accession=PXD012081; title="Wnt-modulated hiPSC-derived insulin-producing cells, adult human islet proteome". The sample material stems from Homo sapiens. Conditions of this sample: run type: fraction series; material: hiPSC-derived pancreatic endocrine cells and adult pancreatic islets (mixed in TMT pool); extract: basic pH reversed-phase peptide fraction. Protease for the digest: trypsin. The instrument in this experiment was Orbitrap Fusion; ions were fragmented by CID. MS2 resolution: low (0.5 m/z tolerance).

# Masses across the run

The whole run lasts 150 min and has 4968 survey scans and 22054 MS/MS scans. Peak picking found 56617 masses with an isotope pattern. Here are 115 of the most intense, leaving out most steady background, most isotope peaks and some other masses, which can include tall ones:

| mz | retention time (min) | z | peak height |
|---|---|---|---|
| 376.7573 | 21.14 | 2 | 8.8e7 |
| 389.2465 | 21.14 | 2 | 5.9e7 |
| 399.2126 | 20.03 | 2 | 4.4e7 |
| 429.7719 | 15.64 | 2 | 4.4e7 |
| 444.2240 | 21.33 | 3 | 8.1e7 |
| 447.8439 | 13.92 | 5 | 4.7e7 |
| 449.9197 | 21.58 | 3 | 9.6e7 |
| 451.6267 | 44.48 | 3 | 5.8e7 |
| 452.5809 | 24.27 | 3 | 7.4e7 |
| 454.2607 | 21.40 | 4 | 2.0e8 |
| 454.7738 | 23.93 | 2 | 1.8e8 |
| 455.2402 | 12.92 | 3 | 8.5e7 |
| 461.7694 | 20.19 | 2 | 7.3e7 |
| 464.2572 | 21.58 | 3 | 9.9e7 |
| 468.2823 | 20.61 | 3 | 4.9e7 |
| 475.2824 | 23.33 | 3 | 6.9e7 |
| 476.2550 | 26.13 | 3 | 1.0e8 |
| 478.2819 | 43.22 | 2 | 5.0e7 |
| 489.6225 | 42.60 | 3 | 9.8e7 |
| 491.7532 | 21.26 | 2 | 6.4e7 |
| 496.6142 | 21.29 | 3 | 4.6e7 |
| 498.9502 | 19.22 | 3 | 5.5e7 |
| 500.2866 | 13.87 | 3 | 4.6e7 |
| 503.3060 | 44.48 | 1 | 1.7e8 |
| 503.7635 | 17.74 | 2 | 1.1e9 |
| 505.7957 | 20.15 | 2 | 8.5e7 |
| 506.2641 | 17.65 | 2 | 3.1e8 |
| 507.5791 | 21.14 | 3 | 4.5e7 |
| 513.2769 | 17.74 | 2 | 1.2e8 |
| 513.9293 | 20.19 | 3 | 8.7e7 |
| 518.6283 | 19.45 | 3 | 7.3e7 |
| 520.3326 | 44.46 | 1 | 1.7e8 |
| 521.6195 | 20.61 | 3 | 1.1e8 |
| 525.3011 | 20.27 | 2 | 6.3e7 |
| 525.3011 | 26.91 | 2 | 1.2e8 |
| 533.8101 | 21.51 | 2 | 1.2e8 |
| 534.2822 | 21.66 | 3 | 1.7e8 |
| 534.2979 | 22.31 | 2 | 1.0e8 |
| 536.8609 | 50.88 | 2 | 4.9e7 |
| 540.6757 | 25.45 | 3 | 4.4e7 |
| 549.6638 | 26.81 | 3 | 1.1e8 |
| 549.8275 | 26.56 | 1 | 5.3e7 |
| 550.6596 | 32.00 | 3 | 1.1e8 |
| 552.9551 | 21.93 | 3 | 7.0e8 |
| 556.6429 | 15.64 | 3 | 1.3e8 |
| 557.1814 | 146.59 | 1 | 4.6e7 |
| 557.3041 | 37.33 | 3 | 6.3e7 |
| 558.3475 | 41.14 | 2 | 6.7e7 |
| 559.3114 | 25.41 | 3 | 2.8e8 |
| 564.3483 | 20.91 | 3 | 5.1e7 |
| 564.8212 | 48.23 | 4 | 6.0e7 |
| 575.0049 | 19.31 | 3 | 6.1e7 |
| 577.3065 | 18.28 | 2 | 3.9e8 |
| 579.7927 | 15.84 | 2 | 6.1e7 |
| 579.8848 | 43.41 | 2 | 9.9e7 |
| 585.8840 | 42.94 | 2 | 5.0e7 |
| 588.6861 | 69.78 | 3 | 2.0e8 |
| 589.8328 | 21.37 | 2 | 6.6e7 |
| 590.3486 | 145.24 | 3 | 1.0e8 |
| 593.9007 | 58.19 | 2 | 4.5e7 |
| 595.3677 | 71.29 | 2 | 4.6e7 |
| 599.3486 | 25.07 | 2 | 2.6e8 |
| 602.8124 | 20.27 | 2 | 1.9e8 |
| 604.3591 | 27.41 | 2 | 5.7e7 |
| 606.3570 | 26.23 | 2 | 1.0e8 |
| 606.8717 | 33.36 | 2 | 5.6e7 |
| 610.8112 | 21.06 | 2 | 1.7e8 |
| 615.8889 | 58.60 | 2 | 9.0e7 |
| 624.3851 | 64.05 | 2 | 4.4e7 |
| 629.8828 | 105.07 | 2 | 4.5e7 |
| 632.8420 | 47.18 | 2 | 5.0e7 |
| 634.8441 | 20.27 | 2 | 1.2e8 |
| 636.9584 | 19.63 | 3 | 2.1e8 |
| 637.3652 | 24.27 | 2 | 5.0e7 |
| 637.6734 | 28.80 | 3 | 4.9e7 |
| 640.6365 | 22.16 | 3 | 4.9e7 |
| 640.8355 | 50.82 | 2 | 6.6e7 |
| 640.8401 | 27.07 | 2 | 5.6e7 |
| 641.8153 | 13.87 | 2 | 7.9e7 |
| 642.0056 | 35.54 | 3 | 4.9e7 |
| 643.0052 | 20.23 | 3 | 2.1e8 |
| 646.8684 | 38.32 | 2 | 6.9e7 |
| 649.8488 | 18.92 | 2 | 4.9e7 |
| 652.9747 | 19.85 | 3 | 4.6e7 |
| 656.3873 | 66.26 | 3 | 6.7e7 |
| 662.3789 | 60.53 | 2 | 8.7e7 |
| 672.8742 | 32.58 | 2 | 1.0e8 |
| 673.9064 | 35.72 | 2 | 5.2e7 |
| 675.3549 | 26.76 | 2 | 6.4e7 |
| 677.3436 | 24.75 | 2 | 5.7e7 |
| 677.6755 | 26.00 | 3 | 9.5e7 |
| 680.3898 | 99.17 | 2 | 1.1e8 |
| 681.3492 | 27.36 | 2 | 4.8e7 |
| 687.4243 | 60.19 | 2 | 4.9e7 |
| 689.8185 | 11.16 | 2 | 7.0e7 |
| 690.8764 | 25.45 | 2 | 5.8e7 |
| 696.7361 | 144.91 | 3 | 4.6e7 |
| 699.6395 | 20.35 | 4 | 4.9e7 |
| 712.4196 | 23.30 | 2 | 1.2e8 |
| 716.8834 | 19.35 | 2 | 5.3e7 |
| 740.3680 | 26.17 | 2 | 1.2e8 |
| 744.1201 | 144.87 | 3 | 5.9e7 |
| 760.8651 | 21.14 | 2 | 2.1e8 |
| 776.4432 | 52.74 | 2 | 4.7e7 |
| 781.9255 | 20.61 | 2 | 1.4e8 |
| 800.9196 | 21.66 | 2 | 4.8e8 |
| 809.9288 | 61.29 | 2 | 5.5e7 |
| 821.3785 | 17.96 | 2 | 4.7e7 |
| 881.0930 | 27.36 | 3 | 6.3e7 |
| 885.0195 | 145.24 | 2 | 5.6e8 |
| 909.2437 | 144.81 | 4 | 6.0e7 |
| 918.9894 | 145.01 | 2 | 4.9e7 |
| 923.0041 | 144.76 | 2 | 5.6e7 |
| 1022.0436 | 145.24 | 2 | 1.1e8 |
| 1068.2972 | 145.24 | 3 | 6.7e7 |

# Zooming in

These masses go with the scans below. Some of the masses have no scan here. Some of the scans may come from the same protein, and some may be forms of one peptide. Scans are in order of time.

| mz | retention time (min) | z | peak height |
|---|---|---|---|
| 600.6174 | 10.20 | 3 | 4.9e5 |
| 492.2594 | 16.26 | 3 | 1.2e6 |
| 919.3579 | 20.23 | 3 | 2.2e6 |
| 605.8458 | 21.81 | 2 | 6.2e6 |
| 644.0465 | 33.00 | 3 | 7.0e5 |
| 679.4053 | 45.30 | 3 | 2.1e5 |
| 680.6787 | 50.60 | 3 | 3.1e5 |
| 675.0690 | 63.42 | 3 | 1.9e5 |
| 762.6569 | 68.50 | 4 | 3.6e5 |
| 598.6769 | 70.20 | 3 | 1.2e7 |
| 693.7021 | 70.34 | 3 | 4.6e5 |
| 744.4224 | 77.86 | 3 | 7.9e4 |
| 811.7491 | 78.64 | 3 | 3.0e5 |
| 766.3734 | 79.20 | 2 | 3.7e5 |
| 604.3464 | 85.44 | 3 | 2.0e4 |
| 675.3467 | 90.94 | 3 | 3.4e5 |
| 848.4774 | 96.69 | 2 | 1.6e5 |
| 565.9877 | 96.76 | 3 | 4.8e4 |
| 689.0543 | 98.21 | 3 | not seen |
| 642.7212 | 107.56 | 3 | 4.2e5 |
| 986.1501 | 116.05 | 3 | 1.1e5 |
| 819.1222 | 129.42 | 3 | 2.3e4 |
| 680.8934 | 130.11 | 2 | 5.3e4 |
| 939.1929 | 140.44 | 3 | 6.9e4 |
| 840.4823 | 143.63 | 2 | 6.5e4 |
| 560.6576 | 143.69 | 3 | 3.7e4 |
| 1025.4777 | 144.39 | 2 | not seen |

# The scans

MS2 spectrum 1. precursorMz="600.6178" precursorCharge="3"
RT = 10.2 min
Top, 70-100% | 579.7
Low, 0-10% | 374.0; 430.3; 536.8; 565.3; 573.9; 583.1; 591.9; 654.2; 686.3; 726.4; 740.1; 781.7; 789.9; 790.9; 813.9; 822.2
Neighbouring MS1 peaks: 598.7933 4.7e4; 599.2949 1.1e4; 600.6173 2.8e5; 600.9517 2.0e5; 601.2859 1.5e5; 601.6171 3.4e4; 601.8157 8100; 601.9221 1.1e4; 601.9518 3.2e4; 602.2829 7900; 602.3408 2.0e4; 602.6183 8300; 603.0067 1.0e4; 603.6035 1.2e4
Fragment matches: 374.0 -> b4^2 | 430.3 -> b2 | 686.3 -> y11^2
Candidate sequences:
- [+229.1629]-AEC[+57.0215]RPAASENYM[+15.9949]R | 0.90
Protein: General transcription factor IIF subunit 2 (GTF2F2, P13984)

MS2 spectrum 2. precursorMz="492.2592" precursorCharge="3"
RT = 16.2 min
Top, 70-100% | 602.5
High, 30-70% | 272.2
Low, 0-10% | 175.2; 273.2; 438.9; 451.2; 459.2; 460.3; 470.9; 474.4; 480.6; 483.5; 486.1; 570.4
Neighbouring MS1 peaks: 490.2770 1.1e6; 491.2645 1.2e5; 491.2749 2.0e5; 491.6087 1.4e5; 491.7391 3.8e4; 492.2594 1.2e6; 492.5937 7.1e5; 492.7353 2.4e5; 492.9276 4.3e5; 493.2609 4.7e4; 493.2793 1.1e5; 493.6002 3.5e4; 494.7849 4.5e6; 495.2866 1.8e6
Fragment matches: 272.2 -> y2 | 602.5 -> b8^2
Candidate sequences:
- [+229.1629]-INVM[+15.9949]NDRDPR | 0.90
Protein: Protein ELYS (AHCTF1, Q8WYP5)

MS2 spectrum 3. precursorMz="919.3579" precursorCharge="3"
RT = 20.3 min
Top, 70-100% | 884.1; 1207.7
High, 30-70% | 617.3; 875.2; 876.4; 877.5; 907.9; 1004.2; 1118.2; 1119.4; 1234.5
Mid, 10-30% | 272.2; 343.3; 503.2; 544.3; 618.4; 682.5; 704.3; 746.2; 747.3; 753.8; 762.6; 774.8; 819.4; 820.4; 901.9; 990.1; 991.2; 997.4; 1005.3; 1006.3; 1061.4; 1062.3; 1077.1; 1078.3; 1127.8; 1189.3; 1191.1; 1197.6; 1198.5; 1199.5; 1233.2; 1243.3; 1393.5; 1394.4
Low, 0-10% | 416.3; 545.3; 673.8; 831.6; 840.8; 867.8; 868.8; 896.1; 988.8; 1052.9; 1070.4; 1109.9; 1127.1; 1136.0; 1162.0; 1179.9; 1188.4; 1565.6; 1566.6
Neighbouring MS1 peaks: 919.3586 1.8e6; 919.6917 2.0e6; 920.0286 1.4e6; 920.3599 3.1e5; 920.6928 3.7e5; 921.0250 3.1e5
Fragment matches: 272.2 -> y2 | 343.3 -> y3 | 416.3 -> b1 | 503.2 -> y4 | 544.3 -> b2 | 545.3 -> b2+i | 617.3 -> y5 | 618.4 -> y5+i | 682.5 -> y12^2 | 704.3 -> b3 | 746.2 -> y6 | 747.3 -> y6+i | 762.6 -> y13^2 | 819.4 -> b4 or y14^2 | 840.8 -> b12^2 | 867.8 -> y15-H2O^2 | 875.2 -> y7 | 884.1 -> b13^2 | 990.1 -> y8 | 1004.2 -> b6 | 1005.3 -> b6+i | 1061.4 -> b16-H2O^2 | 1070.4 -> b16^2 | 1077.1 -> y9 | 1078.3 -> y9+i | 1118.2 -> b7 or b17-H2O^2 | 1127.8 -> b17^2 | 1162.0 -> y20-H2O^2 | 1207.7 -> b18^2 | 1233.2 -> b8 | 1243.3 -> b19^2 | 1393.5 -> b9 | 1394.4 -> b9+i | 1565.6 -> b11 | 1566.6 -> b11+i
Candidate sequences:
- [+229.1629]-WQC[+57.0215]DGQNDC[+57.0215]GDNSDEENC[+57.0215]APR | 0.99
Protein: Low-density lipoprotein receptor-related protein 2 (LRP2, P98164)

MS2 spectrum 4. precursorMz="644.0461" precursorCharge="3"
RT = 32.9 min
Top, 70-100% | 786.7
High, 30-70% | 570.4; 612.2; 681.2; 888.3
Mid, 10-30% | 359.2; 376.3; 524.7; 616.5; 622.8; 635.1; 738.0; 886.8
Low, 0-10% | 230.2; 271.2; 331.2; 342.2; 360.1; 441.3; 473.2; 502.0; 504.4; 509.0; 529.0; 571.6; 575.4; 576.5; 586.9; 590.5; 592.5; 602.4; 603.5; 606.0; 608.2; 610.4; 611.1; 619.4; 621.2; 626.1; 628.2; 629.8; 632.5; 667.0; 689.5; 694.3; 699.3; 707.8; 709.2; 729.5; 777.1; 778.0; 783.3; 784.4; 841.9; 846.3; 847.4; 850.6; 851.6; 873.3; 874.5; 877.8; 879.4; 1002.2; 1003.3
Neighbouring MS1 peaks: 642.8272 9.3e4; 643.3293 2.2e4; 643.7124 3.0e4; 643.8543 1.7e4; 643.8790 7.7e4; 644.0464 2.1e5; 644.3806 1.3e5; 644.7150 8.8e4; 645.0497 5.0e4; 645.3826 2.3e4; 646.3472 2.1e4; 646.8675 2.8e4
Fragment matches: 331.2 -> a1 | 359.2 -> b1 | 360.1 -> b1+i | 376.3 -> y1 | 473.2 -> y2 | 524.7 -> y10^3 | 529.0 -> y5^2 | 570.4 -> y3 | 571.6 -> y3+i | 610.4 -> y6^2 | 616.5 -> b7^2 | 681.2 -> b8^2 | 689.5 -> y8^2 | 699.3 -> y4 | 738.0 -> y9^2 | 786.7 -> y10^2
Candidate sequences:
- [+229.1629]-EPPSAYK[+229.1629]EPPK[+229.1629] | 0.99
Protein: Cyclin-dependent kinase 13 (CDK13, Q14004)

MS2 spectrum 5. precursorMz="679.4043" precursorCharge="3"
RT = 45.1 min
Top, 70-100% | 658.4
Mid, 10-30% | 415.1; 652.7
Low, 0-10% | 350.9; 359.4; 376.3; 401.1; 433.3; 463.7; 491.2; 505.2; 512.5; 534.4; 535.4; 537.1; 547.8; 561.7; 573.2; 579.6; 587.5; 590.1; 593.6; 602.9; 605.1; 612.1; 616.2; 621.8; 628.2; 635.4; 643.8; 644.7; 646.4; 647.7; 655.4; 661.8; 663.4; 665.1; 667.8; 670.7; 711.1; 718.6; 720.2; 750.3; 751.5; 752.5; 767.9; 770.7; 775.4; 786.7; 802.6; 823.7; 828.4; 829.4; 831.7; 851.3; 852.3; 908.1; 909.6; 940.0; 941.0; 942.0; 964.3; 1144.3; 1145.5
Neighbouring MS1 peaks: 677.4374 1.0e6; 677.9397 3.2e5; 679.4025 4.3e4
Fragment matches: 376.3 -> y1 | 415.1 -> b3^2 or y2-H2O | 433.3 -> y2 | 534.4 -> y3 | 535.4 -> y3+i | 643.8 -> b7^2 | 663.4 -> y4 | 750.3 -> y5 | 751.5 -> y5+i | 802.6 -> b10^2 | 828.4 -> b3 | 829.4 -> b3+i | 851.3 -> y6 | 852.3 -> y6+i
Candidate sequences:
- [+229.1629]-K[+229.1629]LQPM[+15.9949]ITSETGK[+229.1629] | 0.99
Protein: Serum response factor (SRF, P11831)

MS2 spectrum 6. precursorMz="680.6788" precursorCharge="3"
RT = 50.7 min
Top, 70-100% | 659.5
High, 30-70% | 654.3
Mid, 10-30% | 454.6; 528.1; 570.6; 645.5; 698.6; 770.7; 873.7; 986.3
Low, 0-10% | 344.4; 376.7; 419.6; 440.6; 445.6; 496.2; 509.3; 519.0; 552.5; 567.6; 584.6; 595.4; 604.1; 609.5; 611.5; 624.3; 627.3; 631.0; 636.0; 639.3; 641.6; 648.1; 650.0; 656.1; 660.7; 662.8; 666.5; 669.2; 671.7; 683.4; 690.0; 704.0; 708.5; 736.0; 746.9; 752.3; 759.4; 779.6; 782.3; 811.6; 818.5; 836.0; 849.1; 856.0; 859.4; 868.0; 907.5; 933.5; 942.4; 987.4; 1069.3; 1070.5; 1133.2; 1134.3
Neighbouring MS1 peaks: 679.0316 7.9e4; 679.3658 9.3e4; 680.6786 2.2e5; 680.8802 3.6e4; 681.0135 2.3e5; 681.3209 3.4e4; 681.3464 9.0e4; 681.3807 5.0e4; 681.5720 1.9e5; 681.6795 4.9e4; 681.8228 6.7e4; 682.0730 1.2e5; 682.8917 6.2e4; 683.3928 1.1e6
Fragment matches: 344.4 -> b1 | 445.6 -> b6-H2O^2 | 454.6 -> b6^2 | 528.1 -> b7^2 | 552.5 -> b3-H2O | 570.6 -> b3 | 584.6 -> b8^2 | 636.0 -> y10^2 | 641.6 -> b9^2 | 645.5 -> y5 | 666.5 -> b4-NH3 | 698.6 -> b10^2 | 736.0 -> y12^2 | 770.7 -> b5 | 811.6 -> b12^2 | 849.1 -> y14^2 | 868.0 -> b13^2 | 873.7 -> y7 | 907.5 -> b6 | 933.5 -> b14^2
Candidate sequences:
- [+229.1629]-NPEISHM[+15.9949]LNNPELMR | 0.99
Protein: Ubiquilin-4 (UBQLN4, Q9NRR5)

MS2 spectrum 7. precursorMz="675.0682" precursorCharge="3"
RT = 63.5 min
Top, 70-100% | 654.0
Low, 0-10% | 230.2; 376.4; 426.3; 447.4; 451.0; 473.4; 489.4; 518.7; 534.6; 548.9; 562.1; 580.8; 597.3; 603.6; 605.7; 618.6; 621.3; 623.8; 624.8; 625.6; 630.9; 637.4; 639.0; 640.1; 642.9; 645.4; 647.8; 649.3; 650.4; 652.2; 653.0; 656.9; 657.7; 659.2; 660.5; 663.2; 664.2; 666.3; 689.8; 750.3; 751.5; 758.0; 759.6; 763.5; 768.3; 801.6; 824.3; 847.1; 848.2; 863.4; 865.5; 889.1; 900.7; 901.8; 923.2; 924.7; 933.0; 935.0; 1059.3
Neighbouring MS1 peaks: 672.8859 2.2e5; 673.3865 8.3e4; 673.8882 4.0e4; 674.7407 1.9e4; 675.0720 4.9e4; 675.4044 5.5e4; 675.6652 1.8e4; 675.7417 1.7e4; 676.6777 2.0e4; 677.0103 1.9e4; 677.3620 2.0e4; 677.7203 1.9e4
Fragment matches: 376.4 -> y1
Candidate sequences:
- [+229.1629]-M[+15.9949]ETK[+229.1629]PVITC[+57.0215]LK[+229.1629] | 0.90
Protein: Tetraspanin-7 (TSPAN7, P41732)

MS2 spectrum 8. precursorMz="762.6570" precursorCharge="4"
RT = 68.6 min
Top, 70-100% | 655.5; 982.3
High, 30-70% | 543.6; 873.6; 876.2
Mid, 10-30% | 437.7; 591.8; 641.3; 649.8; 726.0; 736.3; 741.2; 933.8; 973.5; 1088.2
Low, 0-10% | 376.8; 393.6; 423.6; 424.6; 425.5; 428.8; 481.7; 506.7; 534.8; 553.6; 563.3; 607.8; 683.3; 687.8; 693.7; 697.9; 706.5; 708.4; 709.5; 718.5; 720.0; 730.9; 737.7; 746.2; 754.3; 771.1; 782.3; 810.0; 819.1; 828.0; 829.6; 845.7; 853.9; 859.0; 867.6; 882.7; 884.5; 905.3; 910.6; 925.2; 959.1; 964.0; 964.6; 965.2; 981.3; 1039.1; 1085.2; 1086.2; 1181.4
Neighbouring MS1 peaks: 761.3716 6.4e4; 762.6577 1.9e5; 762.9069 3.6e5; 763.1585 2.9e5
Fragment matches: 437.7 -> b5^2 | 543.6 -> b7^2 | 591.8 -> b8^2 or y6^2 | 641.3 -> y7^2 | 649.8 -> b9^2 | 655.5 -> y13^3 | 706.5 -> b10^2 | 726.0 -> y15^3 | 736.3 -> b4 | 819.1 -> y10^2 | 828.0 -> b12^2 | 873.6 -> b5 | 876.2 -> y11^2 | 884.5 -> b13^2 | 933.8 -> y12^2 or b14^2 | 973.5 -> y13-NH3^2 or y13-H2O^2 | 982.3 -> y13^2 | 1088.2 -> y15^2
Candidate sequences:
- [+229.1629]-YLTEHPDPN[+0.9840]NENIVGYNNK[+229.1629]K[+229.1629] | 0.70
- [+229.1629]-YLTEHPDPNN[+0.9840]ENIVGYNNK[+229.1629]K[+229.1629] | 0.20
Protein: Pre-mRNA-processing-splicing factor 8 (PRPF8, Q6P2Q9)

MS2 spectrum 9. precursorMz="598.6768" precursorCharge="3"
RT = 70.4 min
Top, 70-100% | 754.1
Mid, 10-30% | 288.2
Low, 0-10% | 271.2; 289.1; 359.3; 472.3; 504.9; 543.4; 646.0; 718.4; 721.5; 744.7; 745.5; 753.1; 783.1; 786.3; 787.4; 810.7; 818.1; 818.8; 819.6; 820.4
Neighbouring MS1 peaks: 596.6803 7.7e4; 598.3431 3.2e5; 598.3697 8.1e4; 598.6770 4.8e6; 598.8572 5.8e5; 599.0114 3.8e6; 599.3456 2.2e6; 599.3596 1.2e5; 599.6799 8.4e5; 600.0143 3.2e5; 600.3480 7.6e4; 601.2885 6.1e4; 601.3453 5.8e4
Fragment matches: 288.2 -> y2 | 359.3 -> b1 | 472.3 -> b2 | 504.9 -> y6^2 | 543.4 -> b3 | 646.0 -> b7^2 | 754.1 -> b9^2 | 810.7 -> b10^2
Candidate sequences:
- [+229.1629]-EIAQDFK[+229.1629]TDLR | 0.99
Protein: Histone H3.1 (H3C1, P68431) (or a close relative)

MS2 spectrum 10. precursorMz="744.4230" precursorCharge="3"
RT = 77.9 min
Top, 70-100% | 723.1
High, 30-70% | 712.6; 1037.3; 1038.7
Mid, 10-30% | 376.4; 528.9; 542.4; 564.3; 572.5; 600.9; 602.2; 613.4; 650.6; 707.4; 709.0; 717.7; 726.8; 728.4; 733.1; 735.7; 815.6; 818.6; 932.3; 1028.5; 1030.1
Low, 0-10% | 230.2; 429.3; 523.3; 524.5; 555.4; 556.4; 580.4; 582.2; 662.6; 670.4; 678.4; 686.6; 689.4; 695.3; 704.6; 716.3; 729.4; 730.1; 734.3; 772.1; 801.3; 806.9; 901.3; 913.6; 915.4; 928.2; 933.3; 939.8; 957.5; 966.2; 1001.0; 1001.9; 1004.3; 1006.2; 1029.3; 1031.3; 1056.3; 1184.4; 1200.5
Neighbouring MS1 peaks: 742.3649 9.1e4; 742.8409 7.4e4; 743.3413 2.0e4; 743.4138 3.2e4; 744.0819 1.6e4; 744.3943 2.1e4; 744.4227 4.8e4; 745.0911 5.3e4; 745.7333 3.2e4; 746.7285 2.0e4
Fragment matches: 429.3 -> b2 | 528.9 -> y8^2 | 542.4 -> b3 | 572.5 -> y9^2 | 600.9 -> y10^2 | 602.2 -> y6 | 650.6 -> y11^2 | 689.4 -> b4 | 707.4 -> y12^2 | 772.1 -> y13^2 | 815.6 -> b11^2 | 818.6 -> b5 | 913.6 -> b13^2 | 915.4 -> b6-NH3 | 966.2 -> y16^2 | 1029.3 -> b16^2 | 1200.5 -> y10
Candidate sequences:
- [+229.1629]-AQLFENVGSPK[+229.1629]PVSSGR | 0.99
Protein: Rho GTPase-activating protein 42 (ARHGAP42, A6NI28)

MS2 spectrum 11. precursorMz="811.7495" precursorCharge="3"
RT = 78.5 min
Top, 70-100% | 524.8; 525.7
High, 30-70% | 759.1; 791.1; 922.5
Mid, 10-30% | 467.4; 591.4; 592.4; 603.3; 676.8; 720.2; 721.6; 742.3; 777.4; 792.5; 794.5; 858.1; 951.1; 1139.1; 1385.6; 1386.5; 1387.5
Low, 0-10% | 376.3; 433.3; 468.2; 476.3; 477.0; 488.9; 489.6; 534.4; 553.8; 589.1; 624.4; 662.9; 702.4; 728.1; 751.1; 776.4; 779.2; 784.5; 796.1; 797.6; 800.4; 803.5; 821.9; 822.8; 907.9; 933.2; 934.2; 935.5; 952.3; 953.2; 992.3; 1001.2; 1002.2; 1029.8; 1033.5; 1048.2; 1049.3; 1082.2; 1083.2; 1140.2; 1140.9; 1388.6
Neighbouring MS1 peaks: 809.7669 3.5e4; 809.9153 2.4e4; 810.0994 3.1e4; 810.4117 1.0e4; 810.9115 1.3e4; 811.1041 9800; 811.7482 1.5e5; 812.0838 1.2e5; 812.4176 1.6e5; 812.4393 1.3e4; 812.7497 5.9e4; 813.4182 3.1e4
Fragment matches: 376.3 -> y1 | 433.3 -> y2 | 467.4 -> b6^2 | 476.3 -> y7^2 | 524.8 -> b7^2 | 534.4 -> y3 | 591.4 -> y4 | 592.4 -> y4+i | 603.3 -> b9^2 | 676.8 -> b10^2 | 720.2 -> y5 | 776.4 -> a5 | 791.1 -> y6 | 821.9 -> b12^2 | 934.2 -> y7-NH3 | 1001.2 -> b16^2 | 1082.2 -> y8 | 1385.6 -> y11
Candidate sequences:
- [+229.1629]-GRVVYEN[+0.9840]GVFMC[+57.0215]AEGTGK[+229.1629] | 0.98
Protein: Dihydropyrimidinase-related protein 5 (DPYSL5, Q9BPU6)

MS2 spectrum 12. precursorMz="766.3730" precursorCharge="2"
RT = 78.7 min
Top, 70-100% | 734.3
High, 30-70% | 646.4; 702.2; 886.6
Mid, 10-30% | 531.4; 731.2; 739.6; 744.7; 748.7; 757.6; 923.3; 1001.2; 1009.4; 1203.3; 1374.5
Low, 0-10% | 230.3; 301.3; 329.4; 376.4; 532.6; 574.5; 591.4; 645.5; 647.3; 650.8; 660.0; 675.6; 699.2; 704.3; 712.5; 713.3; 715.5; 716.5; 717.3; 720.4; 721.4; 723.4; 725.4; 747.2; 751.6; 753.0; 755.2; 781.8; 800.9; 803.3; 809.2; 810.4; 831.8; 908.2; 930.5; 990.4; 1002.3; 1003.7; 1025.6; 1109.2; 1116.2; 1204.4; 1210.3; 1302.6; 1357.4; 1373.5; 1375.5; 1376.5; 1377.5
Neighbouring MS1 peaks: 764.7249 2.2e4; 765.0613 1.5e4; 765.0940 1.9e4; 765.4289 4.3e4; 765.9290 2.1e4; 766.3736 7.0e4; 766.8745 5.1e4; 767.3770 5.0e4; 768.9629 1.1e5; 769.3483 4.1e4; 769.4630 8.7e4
Fragment matches: 531.4 -> b3 | 532.6 -> b3+i | 646.4 -> b4 | 647.3 -> b4+i | 723.4 -> y5 | 809.2 -> b5 | 810.4 -> b5+i | 886.6 -> y6 | 923.3 -> b6 | 1001.2 -> y7 | 1002.3 -> y7+i | 1109.2 -> b7 | 1116.2 -> y8 | 1203.3 -> y9 | 1204.4 -> y9+i | 1210.3 -> b8 | 1357.4 -> b9
Candidate sequences:
- [+229.1629]-VSDDYNWTFR | 0.99
Protein: Serine palmitoyltransferase 3 (SPTLC3, Q9NUV7)

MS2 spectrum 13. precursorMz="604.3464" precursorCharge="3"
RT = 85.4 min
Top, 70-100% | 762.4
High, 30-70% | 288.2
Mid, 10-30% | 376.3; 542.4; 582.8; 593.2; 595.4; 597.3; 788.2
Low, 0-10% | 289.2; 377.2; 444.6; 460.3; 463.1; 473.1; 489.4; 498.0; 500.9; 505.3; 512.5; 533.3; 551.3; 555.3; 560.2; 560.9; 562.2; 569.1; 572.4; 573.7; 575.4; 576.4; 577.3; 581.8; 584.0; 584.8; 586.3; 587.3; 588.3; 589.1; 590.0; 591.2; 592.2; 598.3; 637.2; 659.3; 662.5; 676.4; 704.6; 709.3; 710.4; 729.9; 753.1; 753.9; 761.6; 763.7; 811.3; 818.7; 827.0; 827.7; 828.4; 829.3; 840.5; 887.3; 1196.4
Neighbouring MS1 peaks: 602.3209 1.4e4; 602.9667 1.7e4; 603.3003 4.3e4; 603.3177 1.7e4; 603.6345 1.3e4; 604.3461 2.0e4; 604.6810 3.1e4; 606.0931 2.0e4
Fragment matches: 288.2 -> y2 | 460.3 -> y4 | 512.5 -> y9^2 | 542.4 -> b8-H2O^2 | 597.3 -> y5 | 598.3 -> y5+i | 659.3 -> b4 | 676.4 -> b10^2 | 710.4 -> y6 | 762.4 -> b12^2 | 788.2 -> b5 | 811.3 -> y7
Candidate sequences:
- [+229.1629]-TQSIEVLTLHGDIR | 0.99
Protein: Low-density lipoprotein receptor-related protein 2 (LRP2, P98164)

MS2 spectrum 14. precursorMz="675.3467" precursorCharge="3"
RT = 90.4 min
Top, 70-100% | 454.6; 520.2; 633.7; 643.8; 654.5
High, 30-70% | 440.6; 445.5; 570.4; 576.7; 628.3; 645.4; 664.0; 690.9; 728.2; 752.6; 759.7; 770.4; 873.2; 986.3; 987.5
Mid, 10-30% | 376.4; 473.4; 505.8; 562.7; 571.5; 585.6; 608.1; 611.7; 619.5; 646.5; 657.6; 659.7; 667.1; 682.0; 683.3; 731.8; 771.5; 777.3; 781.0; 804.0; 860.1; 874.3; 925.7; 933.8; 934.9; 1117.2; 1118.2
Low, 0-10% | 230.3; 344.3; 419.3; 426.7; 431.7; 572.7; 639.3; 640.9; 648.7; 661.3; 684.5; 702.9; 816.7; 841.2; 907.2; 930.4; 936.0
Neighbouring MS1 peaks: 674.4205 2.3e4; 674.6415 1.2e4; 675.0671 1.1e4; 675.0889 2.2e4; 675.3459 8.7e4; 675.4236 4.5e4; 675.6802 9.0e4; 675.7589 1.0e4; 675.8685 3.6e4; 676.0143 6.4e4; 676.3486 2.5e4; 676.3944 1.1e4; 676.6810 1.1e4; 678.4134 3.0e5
Compared with scan 6, this peptide measures about 16.00 Da lighter. Shared peaks include scan 6's b1, b3, b5, b6^2, y5 and y7. Moved by the same mass, divided by the ion's charge: scan 6's b7^2 to 520.2, b8^2 to 576.7, b9^2 to 633.7, b13^2 to 860.1, b14^2 to 925.7.
Fragment matches: 344.3 -> b1 | 419.3 -> y3 | 454.6 -> b6^2 | 520.2 -> b7^2 | 570.4 -> b3 | 571.5 -> b3+i | 576.7 -> b8^2 | 633.7 -> b9^2 | 645.4 -> y5 | 646.5 -> y5+i | 683.3 -> b4 | 684.5 -> b4+i | 728.2 -> y12^2 | 770.4 -> b5 | 771.5 -> b5+i | 841.2 -> y14^2 | 860.1 -> b13^2 | 873.2 -> y7 | 874.3 -> y7+i | 925.7 -> b14^2 | 986.3 -> y8
Candidate sequences:
- [+229.1629]-NPEISHMLNNPELMR | 0.99
Protein: Ubiquilin-4 (UBQLN4, Q9NRR5)

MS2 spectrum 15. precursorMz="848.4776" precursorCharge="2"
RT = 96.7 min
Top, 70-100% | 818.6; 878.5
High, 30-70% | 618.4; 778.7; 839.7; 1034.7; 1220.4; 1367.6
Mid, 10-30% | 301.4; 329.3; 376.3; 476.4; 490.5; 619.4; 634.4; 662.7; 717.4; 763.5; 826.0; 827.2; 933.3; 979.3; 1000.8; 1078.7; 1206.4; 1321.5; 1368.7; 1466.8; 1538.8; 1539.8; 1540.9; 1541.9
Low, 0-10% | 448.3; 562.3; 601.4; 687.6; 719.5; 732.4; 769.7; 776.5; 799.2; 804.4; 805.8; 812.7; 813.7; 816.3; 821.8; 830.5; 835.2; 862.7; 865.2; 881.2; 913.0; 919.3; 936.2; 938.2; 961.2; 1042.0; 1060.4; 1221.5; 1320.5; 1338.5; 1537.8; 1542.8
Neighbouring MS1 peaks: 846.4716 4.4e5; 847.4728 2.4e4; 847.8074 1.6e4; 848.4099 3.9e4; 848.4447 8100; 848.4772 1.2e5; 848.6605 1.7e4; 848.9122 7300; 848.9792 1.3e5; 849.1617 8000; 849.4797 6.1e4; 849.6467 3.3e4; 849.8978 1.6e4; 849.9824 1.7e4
Fragment matches: 301.4 -> a1 | 329.3 -> b1 | 376.3 -> y1 | 448.3 -> a2 | 476.4 -> b2 | 490.5 -> y2 | 601.4 -> y3-NH3 | 618.4 -> y3 | 619.4 -> y3+i | 634.4 -> a3 | 662.7 -> b3 | 717.4 -> y4 | 763.5 -> b4 | 818.6 -> y5 | 839.7 -> precursor-H2O^2 | 878.5 -> b5 | 1034.7 -> y7 | 1078.7 -> b7 | 1220.4 -> y8 | 1221.5 -> y8+i | 1367.6 -> y9 | 1368.7 -> y9+i
Candidate sequences:
- [+229.1629]-VFWTDTVQNK[+229.1629] | 0.99
Protein: Low-density lipoprotein receptor-related protein 2 (LRP2, P98164)

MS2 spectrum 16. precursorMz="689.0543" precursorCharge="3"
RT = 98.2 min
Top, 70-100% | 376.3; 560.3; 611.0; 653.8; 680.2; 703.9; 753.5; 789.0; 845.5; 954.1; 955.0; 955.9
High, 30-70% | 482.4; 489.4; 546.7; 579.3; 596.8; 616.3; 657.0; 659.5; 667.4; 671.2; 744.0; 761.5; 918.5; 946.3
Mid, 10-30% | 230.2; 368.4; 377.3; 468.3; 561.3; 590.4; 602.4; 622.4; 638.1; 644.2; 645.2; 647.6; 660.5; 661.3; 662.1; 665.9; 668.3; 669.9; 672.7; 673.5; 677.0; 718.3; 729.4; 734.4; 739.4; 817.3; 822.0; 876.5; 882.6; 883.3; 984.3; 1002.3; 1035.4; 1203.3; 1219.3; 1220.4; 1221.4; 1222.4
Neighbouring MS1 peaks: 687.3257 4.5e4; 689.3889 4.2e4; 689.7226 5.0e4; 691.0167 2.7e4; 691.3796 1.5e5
Fragment matches: 368.4 -> b4^2 | 376.3 -> y1 | 377.3 -> y1+i | 482.4 -> b6^2 | 489.4 -> y2 | 546.7 -> b7^2 | 560.3 -> y3 | 579.3 -> b3 | 611.0 -> b8^2 | 616.3 -> y8^2 | 659.5 -> y4 | 660.5 -> y4+i | 665.9 -> y9^2 | 703.9 -> b9^2 | 718.3 -> b4-NH3 | 744.0 -> y10^2 | 753.5 -> b10^2 | 789.0 -> b11^2 | 845.5 -> y5 | 883.3 -> y12^2
Candidate sequences:
- [+229.1629]-AYDRVEQEWVAIK[+229.1629] | 0.99
Protein: Dual specificity tyrosine-phosphorylation-regulated kinase 1A (DYRK1A, Q13627)

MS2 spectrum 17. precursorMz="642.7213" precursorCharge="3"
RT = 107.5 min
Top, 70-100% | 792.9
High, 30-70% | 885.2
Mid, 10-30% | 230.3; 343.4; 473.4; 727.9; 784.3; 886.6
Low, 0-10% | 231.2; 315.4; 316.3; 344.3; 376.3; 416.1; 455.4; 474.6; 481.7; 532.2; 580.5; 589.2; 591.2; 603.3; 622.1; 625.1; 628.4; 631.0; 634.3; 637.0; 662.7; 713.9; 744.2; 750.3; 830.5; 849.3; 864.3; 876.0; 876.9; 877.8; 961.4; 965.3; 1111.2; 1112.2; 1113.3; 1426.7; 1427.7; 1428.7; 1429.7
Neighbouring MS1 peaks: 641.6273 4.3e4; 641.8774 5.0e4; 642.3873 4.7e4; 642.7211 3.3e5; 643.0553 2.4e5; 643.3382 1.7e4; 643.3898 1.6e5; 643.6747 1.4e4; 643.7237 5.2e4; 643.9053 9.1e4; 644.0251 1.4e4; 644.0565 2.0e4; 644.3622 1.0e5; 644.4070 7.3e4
Fragment matches: 315.4 -> a1 | 343.4 -> b1 | 376.3 -> y1 | 416.1 -> y3^2 | 473.4 -> y2 | 481.7 -> y4^2 | 532.2 -> y5^2 | 589.2 -> y6^2 | 637.0 -> precursor-H2O^3 | 662.7 -> y7^2 | 727.9 -> b8^2 | 744.2 -> y8^2 | 784.3 -> y9-NH3^2 | 792.9 -> y9^2
Candidate sequences:
- [+229.1629]-LPYFNTMK[+229.1629]PK[+229.1629] | 0.99
Protein: Cyclin-dependent kinase 13 (CDK13, Q14004) (or a close relative)

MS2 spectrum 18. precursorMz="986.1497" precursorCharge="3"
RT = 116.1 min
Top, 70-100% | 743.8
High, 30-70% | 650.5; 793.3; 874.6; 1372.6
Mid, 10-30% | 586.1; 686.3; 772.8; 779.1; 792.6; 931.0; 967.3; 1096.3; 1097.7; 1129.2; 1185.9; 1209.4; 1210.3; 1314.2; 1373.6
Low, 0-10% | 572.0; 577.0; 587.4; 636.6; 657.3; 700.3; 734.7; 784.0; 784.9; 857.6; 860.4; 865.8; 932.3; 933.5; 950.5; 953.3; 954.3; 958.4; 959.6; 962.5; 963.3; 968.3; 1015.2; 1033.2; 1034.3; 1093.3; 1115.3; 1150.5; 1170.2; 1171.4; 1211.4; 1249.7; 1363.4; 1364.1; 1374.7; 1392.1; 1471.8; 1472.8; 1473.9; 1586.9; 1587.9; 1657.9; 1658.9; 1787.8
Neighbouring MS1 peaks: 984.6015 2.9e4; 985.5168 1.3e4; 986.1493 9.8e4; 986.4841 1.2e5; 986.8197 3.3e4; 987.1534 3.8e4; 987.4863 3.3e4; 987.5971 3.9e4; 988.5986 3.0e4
Fragment matches: 586.1 -> b8^2 | 650.5 -> b9^2 | 657.3 -> b4 | 700.3 -> y6 | 743.8 -> b11^2 | 793.3 -> b12^2 | 874.6 -> b13^2 | 931.0 -> b14^2 | 962.5 -> y17^2 | 967.3 -> y9 | 1033.2 -> b7 | 1034.3 -> b7+i | 1096.3 -> y10 | 1129.2 -> b18^2 | 1150.5 -> y20^2 | 1170.2 -> b8 | 1185.9 -> b19^2 | 1209.4 -> y11 | 1210.3 -> y11+i | 1249.7 -> b20^2 | 1363.4 -> b22^2 | 1372.6 -> y12 | 1373.6 -> y12+i | 1471.8 -> y13 | 1472.8 -> y13+i | 1657.9 -> y15 | 1658.9 -> y15+i
Candidate sequences:
- [+229.1629]-VVNDDC[+57.0215]THEADVYIEN[-17.0265]GIIQQVGR | 0.70
- other | 0.30
Protein: Dihydropyrimidinase-related protein 5 (DPYSL5, Q9BPU6), if the peptide is right

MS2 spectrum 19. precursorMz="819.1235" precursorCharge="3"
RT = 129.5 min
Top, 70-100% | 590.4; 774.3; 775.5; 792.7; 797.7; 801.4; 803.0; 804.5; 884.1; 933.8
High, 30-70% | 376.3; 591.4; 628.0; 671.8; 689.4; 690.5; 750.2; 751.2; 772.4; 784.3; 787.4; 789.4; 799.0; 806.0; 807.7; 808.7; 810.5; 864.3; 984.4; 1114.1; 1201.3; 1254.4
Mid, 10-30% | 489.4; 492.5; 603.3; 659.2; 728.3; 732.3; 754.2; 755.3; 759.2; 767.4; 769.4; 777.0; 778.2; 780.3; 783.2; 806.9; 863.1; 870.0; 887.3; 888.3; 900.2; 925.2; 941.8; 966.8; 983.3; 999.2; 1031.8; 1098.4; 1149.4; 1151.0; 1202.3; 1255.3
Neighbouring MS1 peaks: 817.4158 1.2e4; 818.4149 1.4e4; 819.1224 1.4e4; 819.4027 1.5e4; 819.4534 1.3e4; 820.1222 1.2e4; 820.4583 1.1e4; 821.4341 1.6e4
Fragment matches: 376.3 -> y1 | 489.4 -> y2 | 590.4 -> y3 | 591.4 -> y3+i | 628.0 -> y9^2 | 659.2 -> b4 | 671.8 -> y10^2 | 689.4 -> y4 | 690.5 -> y4+i | 728.3 -> y11^2 | 751.2 -> b12^2 | 755.3 -> b5-NH3 | 769.4 -> y12-H2O^2 | 772.4 -> b5 | 778.2 -> y12^2 | 884.1 -> b14^2 | 933.8 -> b15^2 | 984.4 -> b16^2 or b7-NH3 | 999.2 -> y16^2 | 1031.8 -> b17-H2O^2
Candidate sequences:
- [+229.1629]-NDSLLQTLSPDSEHVTLK[+229.1629] | 0.99
Protein: A-kinase anchor protein 9 (AKAP9, Q99996)

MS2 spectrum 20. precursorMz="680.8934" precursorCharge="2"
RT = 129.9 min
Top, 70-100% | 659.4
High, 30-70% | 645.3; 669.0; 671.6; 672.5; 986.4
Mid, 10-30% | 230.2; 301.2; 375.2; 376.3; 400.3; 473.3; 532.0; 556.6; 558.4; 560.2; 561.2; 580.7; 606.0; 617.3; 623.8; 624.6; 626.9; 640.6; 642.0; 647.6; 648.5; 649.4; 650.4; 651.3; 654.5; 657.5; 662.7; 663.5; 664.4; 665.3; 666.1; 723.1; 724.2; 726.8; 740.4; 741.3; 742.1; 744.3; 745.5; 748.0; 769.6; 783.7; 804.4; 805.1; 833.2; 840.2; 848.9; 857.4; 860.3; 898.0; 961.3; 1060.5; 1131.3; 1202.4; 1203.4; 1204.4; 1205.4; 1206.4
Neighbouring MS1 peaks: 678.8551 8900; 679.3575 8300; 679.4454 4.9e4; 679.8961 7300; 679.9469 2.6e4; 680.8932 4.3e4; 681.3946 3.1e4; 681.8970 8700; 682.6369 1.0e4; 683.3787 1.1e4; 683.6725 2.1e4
Fragment matches: 301.2 -> b1 | 375.2 -> y3 | 400.3 -> b2 | 473.3 -> a3 | 558.4 -> b4 | 617.3 -> y5 | 671.6 -> precursor-H2O^2 | 744.3 -> b5 | 745.5 -> b5+i | 857.4 -> b6 | 860.3 -> y7 | 986.4 -> b7 | 1060.5 -> y9
Candidate sequences:
- [+229.1629]-AVTGWLESLR | 0.99
Protein: Protein DPCD (DPCD, Q9BVM2)

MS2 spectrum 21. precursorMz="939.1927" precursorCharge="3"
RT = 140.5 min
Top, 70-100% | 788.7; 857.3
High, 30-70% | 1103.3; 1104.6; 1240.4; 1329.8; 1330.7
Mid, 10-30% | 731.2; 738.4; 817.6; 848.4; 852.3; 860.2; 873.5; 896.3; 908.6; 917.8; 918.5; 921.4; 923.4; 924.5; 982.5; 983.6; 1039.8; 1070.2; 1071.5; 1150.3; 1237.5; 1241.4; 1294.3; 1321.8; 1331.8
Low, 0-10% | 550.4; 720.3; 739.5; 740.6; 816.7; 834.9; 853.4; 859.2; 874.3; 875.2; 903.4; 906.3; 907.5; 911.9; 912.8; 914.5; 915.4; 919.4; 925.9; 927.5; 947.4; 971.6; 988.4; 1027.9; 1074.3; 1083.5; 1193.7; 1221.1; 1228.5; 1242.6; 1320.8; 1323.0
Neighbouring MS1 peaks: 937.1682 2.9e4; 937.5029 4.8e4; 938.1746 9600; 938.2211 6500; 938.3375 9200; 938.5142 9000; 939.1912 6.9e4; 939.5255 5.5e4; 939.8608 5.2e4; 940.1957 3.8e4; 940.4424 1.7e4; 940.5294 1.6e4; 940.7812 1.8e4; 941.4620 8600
Fragment matches: 731.2 -> b10^2 | 738.4 -> y5 | 788.7 -> b11^2 | 816.7 -> b12^2 | 852.3 -> y6 | 853.4 -> y6+i | 857.3 -> y12^2 or b7-H2O | 873.5 -> b13^2 | 906.3 -> y7-NH3 | 914.5 -> y13^2 | 923.4 -> y7 | 982.5 -> b15^2 | 988.4 -> b8 | 1039.8 -> b16^2 | 1070.2 -> y8 | 1103.3 -> b9 | 1150.3 -> y18^2 | 1193.7 -> y19^2 | 1240.4 -> y10 | 1241.4 -> y10+i
Candidate sequences:
- [+229.1629]-LSSGTSLLDK[+229.1629]DGIFANSTSSK[+229.1629] | 0.99
Protein: Unconventional myosin-IXa (MYO9A, B2RTY4)

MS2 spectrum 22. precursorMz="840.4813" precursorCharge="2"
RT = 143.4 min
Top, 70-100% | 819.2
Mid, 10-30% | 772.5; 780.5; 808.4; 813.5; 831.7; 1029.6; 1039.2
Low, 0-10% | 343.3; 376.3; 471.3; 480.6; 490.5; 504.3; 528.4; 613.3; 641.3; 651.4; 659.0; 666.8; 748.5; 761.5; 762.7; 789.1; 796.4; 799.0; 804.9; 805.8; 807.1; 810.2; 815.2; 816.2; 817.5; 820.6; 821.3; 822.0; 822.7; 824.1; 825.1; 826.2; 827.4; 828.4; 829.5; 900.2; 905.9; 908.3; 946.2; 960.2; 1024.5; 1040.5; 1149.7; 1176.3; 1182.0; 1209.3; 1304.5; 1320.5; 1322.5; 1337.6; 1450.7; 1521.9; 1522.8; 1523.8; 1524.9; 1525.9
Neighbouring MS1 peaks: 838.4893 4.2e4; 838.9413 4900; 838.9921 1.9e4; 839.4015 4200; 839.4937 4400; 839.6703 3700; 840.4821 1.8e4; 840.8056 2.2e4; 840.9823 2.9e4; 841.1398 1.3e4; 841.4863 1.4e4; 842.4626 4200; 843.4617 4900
Fragment matches: 343.3 -> b1 | 376.3 -> y1 | 471.3 -> b2 | 504.3 -> y2 | 528.4 -> b3 | 613.3 -> a4 | 641.3 -> b4 | 651.4 -> y3 | 772.5 -> b5 | 780.5 -> y4 | 831.7 -> precursor-H2O^2 | 1029.6 -> b7 | 1304.5 -> b9 | 1337.6 -> y9
Candidate sequences:
- [+229.1629]-LQGIMQEFQK[+229.1629] | 0.99
Protein: A-kinase anchor protein 9 (AKAP9, Q99996)

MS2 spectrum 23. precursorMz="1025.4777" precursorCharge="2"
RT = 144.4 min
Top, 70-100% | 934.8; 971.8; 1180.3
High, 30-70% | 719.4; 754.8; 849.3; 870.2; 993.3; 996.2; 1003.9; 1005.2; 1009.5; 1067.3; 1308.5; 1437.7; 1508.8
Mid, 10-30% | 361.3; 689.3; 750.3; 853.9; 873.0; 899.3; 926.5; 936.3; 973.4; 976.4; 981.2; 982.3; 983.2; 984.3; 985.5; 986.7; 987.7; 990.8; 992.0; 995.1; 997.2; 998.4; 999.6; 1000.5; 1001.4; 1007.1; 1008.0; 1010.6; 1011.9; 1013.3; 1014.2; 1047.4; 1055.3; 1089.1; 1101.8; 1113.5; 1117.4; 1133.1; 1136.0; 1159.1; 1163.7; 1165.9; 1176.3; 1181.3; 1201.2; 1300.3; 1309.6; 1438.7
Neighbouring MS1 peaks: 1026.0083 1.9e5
Fragment matches: 750.3 -> b5 | 849.3 -> b6 | 870.2 -> y7 | 983.2 -> y8 | 996.2 -> b7 | 997.2 -> b7+i | 1067.3 -> b8 | 1180.3 -> b9 | 1181.3 -> b9+i | 1201.2 -> y10 | 1300.3 -> y11 | 1308.5 -> b10 | 1309.6 -> b10+i | 1437.7 -> b11 | 1438.7 -> b11+i | 1508.8 -> b12
Candidate sequences:
- [+229.1629]-FQSSAVM[+15.9949]ALQEAC[+57.0215]EAY | 0.99
Protein: Histone H3.1 (H3C1, P68431)

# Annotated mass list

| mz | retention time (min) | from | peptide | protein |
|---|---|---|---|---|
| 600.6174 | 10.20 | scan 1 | [+229.1629]-AEC[+57.0215]RPAASENYM[+15.9949]R | GTF2F2 |
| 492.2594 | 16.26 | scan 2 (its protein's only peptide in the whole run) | [+229.1629]-INVM[+15.9949]NDRDPR | AHCTF1 (rests on one peptide) |
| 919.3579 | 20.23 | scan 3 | [+229.1629]-WQC[+57.0215]DGQNDC[+57.0215]GDNSDEENC[+57.0215]APR | LRP2 |
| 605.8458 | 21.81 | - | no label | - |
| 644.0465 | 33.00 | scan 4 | [+229.1629]-EPPSAYK[+229.1629]EPPK[+229.1629] | CDK13 |
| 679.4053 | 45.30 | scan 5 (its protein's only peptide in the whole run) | [+229.1629]-K[+229.1629]LQPM[+15.9949]ITSETGK[+229.1629] | SRF (rests on one peptide) |
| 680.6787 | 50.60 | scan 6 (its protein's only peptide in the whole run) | [+229.1629]-NPEISHM[+15.9949]LNNPELMR | UBQLN4 (rests on one peptide) |
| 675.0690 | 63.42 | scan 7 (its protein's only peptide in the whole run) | [+229.1629]-M[+15.9949]ETK[+229.1629]PVITC[+57.0215]LK[+229.1629] | TSPAN7 (rests on one peptide) |
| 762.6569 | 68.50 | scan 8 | [+229.1629]-YLTEHPDPN[+0.9840]NENIVGYNNK[+229.1629]K[+229.1629] (site uncertain) | PRPF8 |
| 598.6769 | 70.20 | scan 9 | [+229.1629]-EIAQDFK[+229.1629]TDLR | H3C1 (or a close relative) |
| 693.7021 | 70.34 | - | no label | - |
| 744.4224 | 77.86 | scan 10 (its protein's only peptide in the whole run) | [+229.1629]-AQLFENVGSPK[+229.1629]PVSSGR | ARHGAP42 (rests on one peptide) |
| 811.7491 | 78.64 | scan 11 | [+229.1629]-GRVVYEN[+0.9840]GVFMC[+57.0215]AEGTGK[+229.1629] | DPYSL5 |
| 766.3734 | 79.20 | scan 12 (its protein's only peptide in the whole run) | [+229.1629]-VSDDYNWTFR | SPTLC3 (rests on one peptide) |
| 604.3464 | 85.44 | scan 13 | [+229.1629]-TQSIEVLTLHGDIR | LRP2 |
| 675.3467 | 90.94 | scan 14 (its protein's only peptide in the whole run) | [+229.1629]-NPEISHMLNNPELMR | UBQLN4 (rests on one peptide) |
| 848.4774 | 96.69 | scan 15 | [+229.1629]-VFWTDTVQNK[+229.1629] | LRP2 |
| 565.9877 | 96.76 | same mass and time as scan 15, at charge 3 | [+229.1629]-VFWTDTVQNK[+229.1629] | LRP2 |
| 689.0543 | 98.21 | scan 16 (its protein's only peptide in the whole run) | [+229.1629]-AYDRVEQEWVAIK[+229.1629] | DYRK1A (rests on one peptide) |
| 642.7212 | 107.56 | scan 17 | [+229.1629]-LPYFNTMK[+229.1629]PK[+229.1629] | CDK13 (or a close relative) |
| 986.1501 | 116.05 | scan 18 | [+229.1629]-VVNDDC[+57.0215]THEADVYIEN[-17.0265]GIIQQVGR (uncertain) | DPYSL5, if the peptide is right |
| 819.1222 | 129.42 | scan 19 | [+229.1629]-NDSLLQTLSPDSEHVTLK[+229.1629] | AKAP9 |
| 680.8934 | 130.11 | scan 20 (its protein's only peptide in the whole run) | [+229.1629]-AVTGWLESLR | DPCD (rests on one peptide) |
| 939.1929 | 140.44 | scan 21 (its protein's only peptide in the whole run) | [+229.1629]-LSSGTSLLDK[+229.1629]DGIFANSTSSK[+229.1629] | MYO9A (rests on one peptide) |
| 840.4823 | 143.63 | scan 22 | [+229.1629]-LQGIMQEFQK[+229.1629] | AKAP9 |
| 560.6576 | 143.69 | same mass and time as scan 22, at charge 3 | [+229.1629]-LQGIMQEFQK[+229.1629] | AKAP9 |
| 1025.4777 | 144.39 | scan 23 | [+229.1629]-FQSSAVM[+15.9949]ALQEAC[+57.0215]EAY | H3C1 |

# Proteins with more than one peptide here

- Scans 3, 13 and 15: 3 peptides of Low-density lipoprotein receptor-related protein 2 (LRP2, P98164). These scans cover residues 438-447, 1842-1855 and 3737-3757 of its 4655 residues.
- Scans 4 and 17: 2 peptides of Cyclin-dependent kinase 13 (CDK13, Q14004). These scans cover residues 288-298 and 944-953 of its 1512 residues. 1 of the peptides could also come from a close relative.
- Scans 9 and 23: 2 peptides of Histone H3.1 (H3C1, P68431). These scans cover residues 74-100 of its 136 residues. 1 of the peptides could also come from a close relative.
- Scans 19 and 22: 2 peptides of A-kinase anchor protein 9 (AKAP9, Q99996). These scans cover residues 3436-3445 and 3682-3699 of its 3907 residues.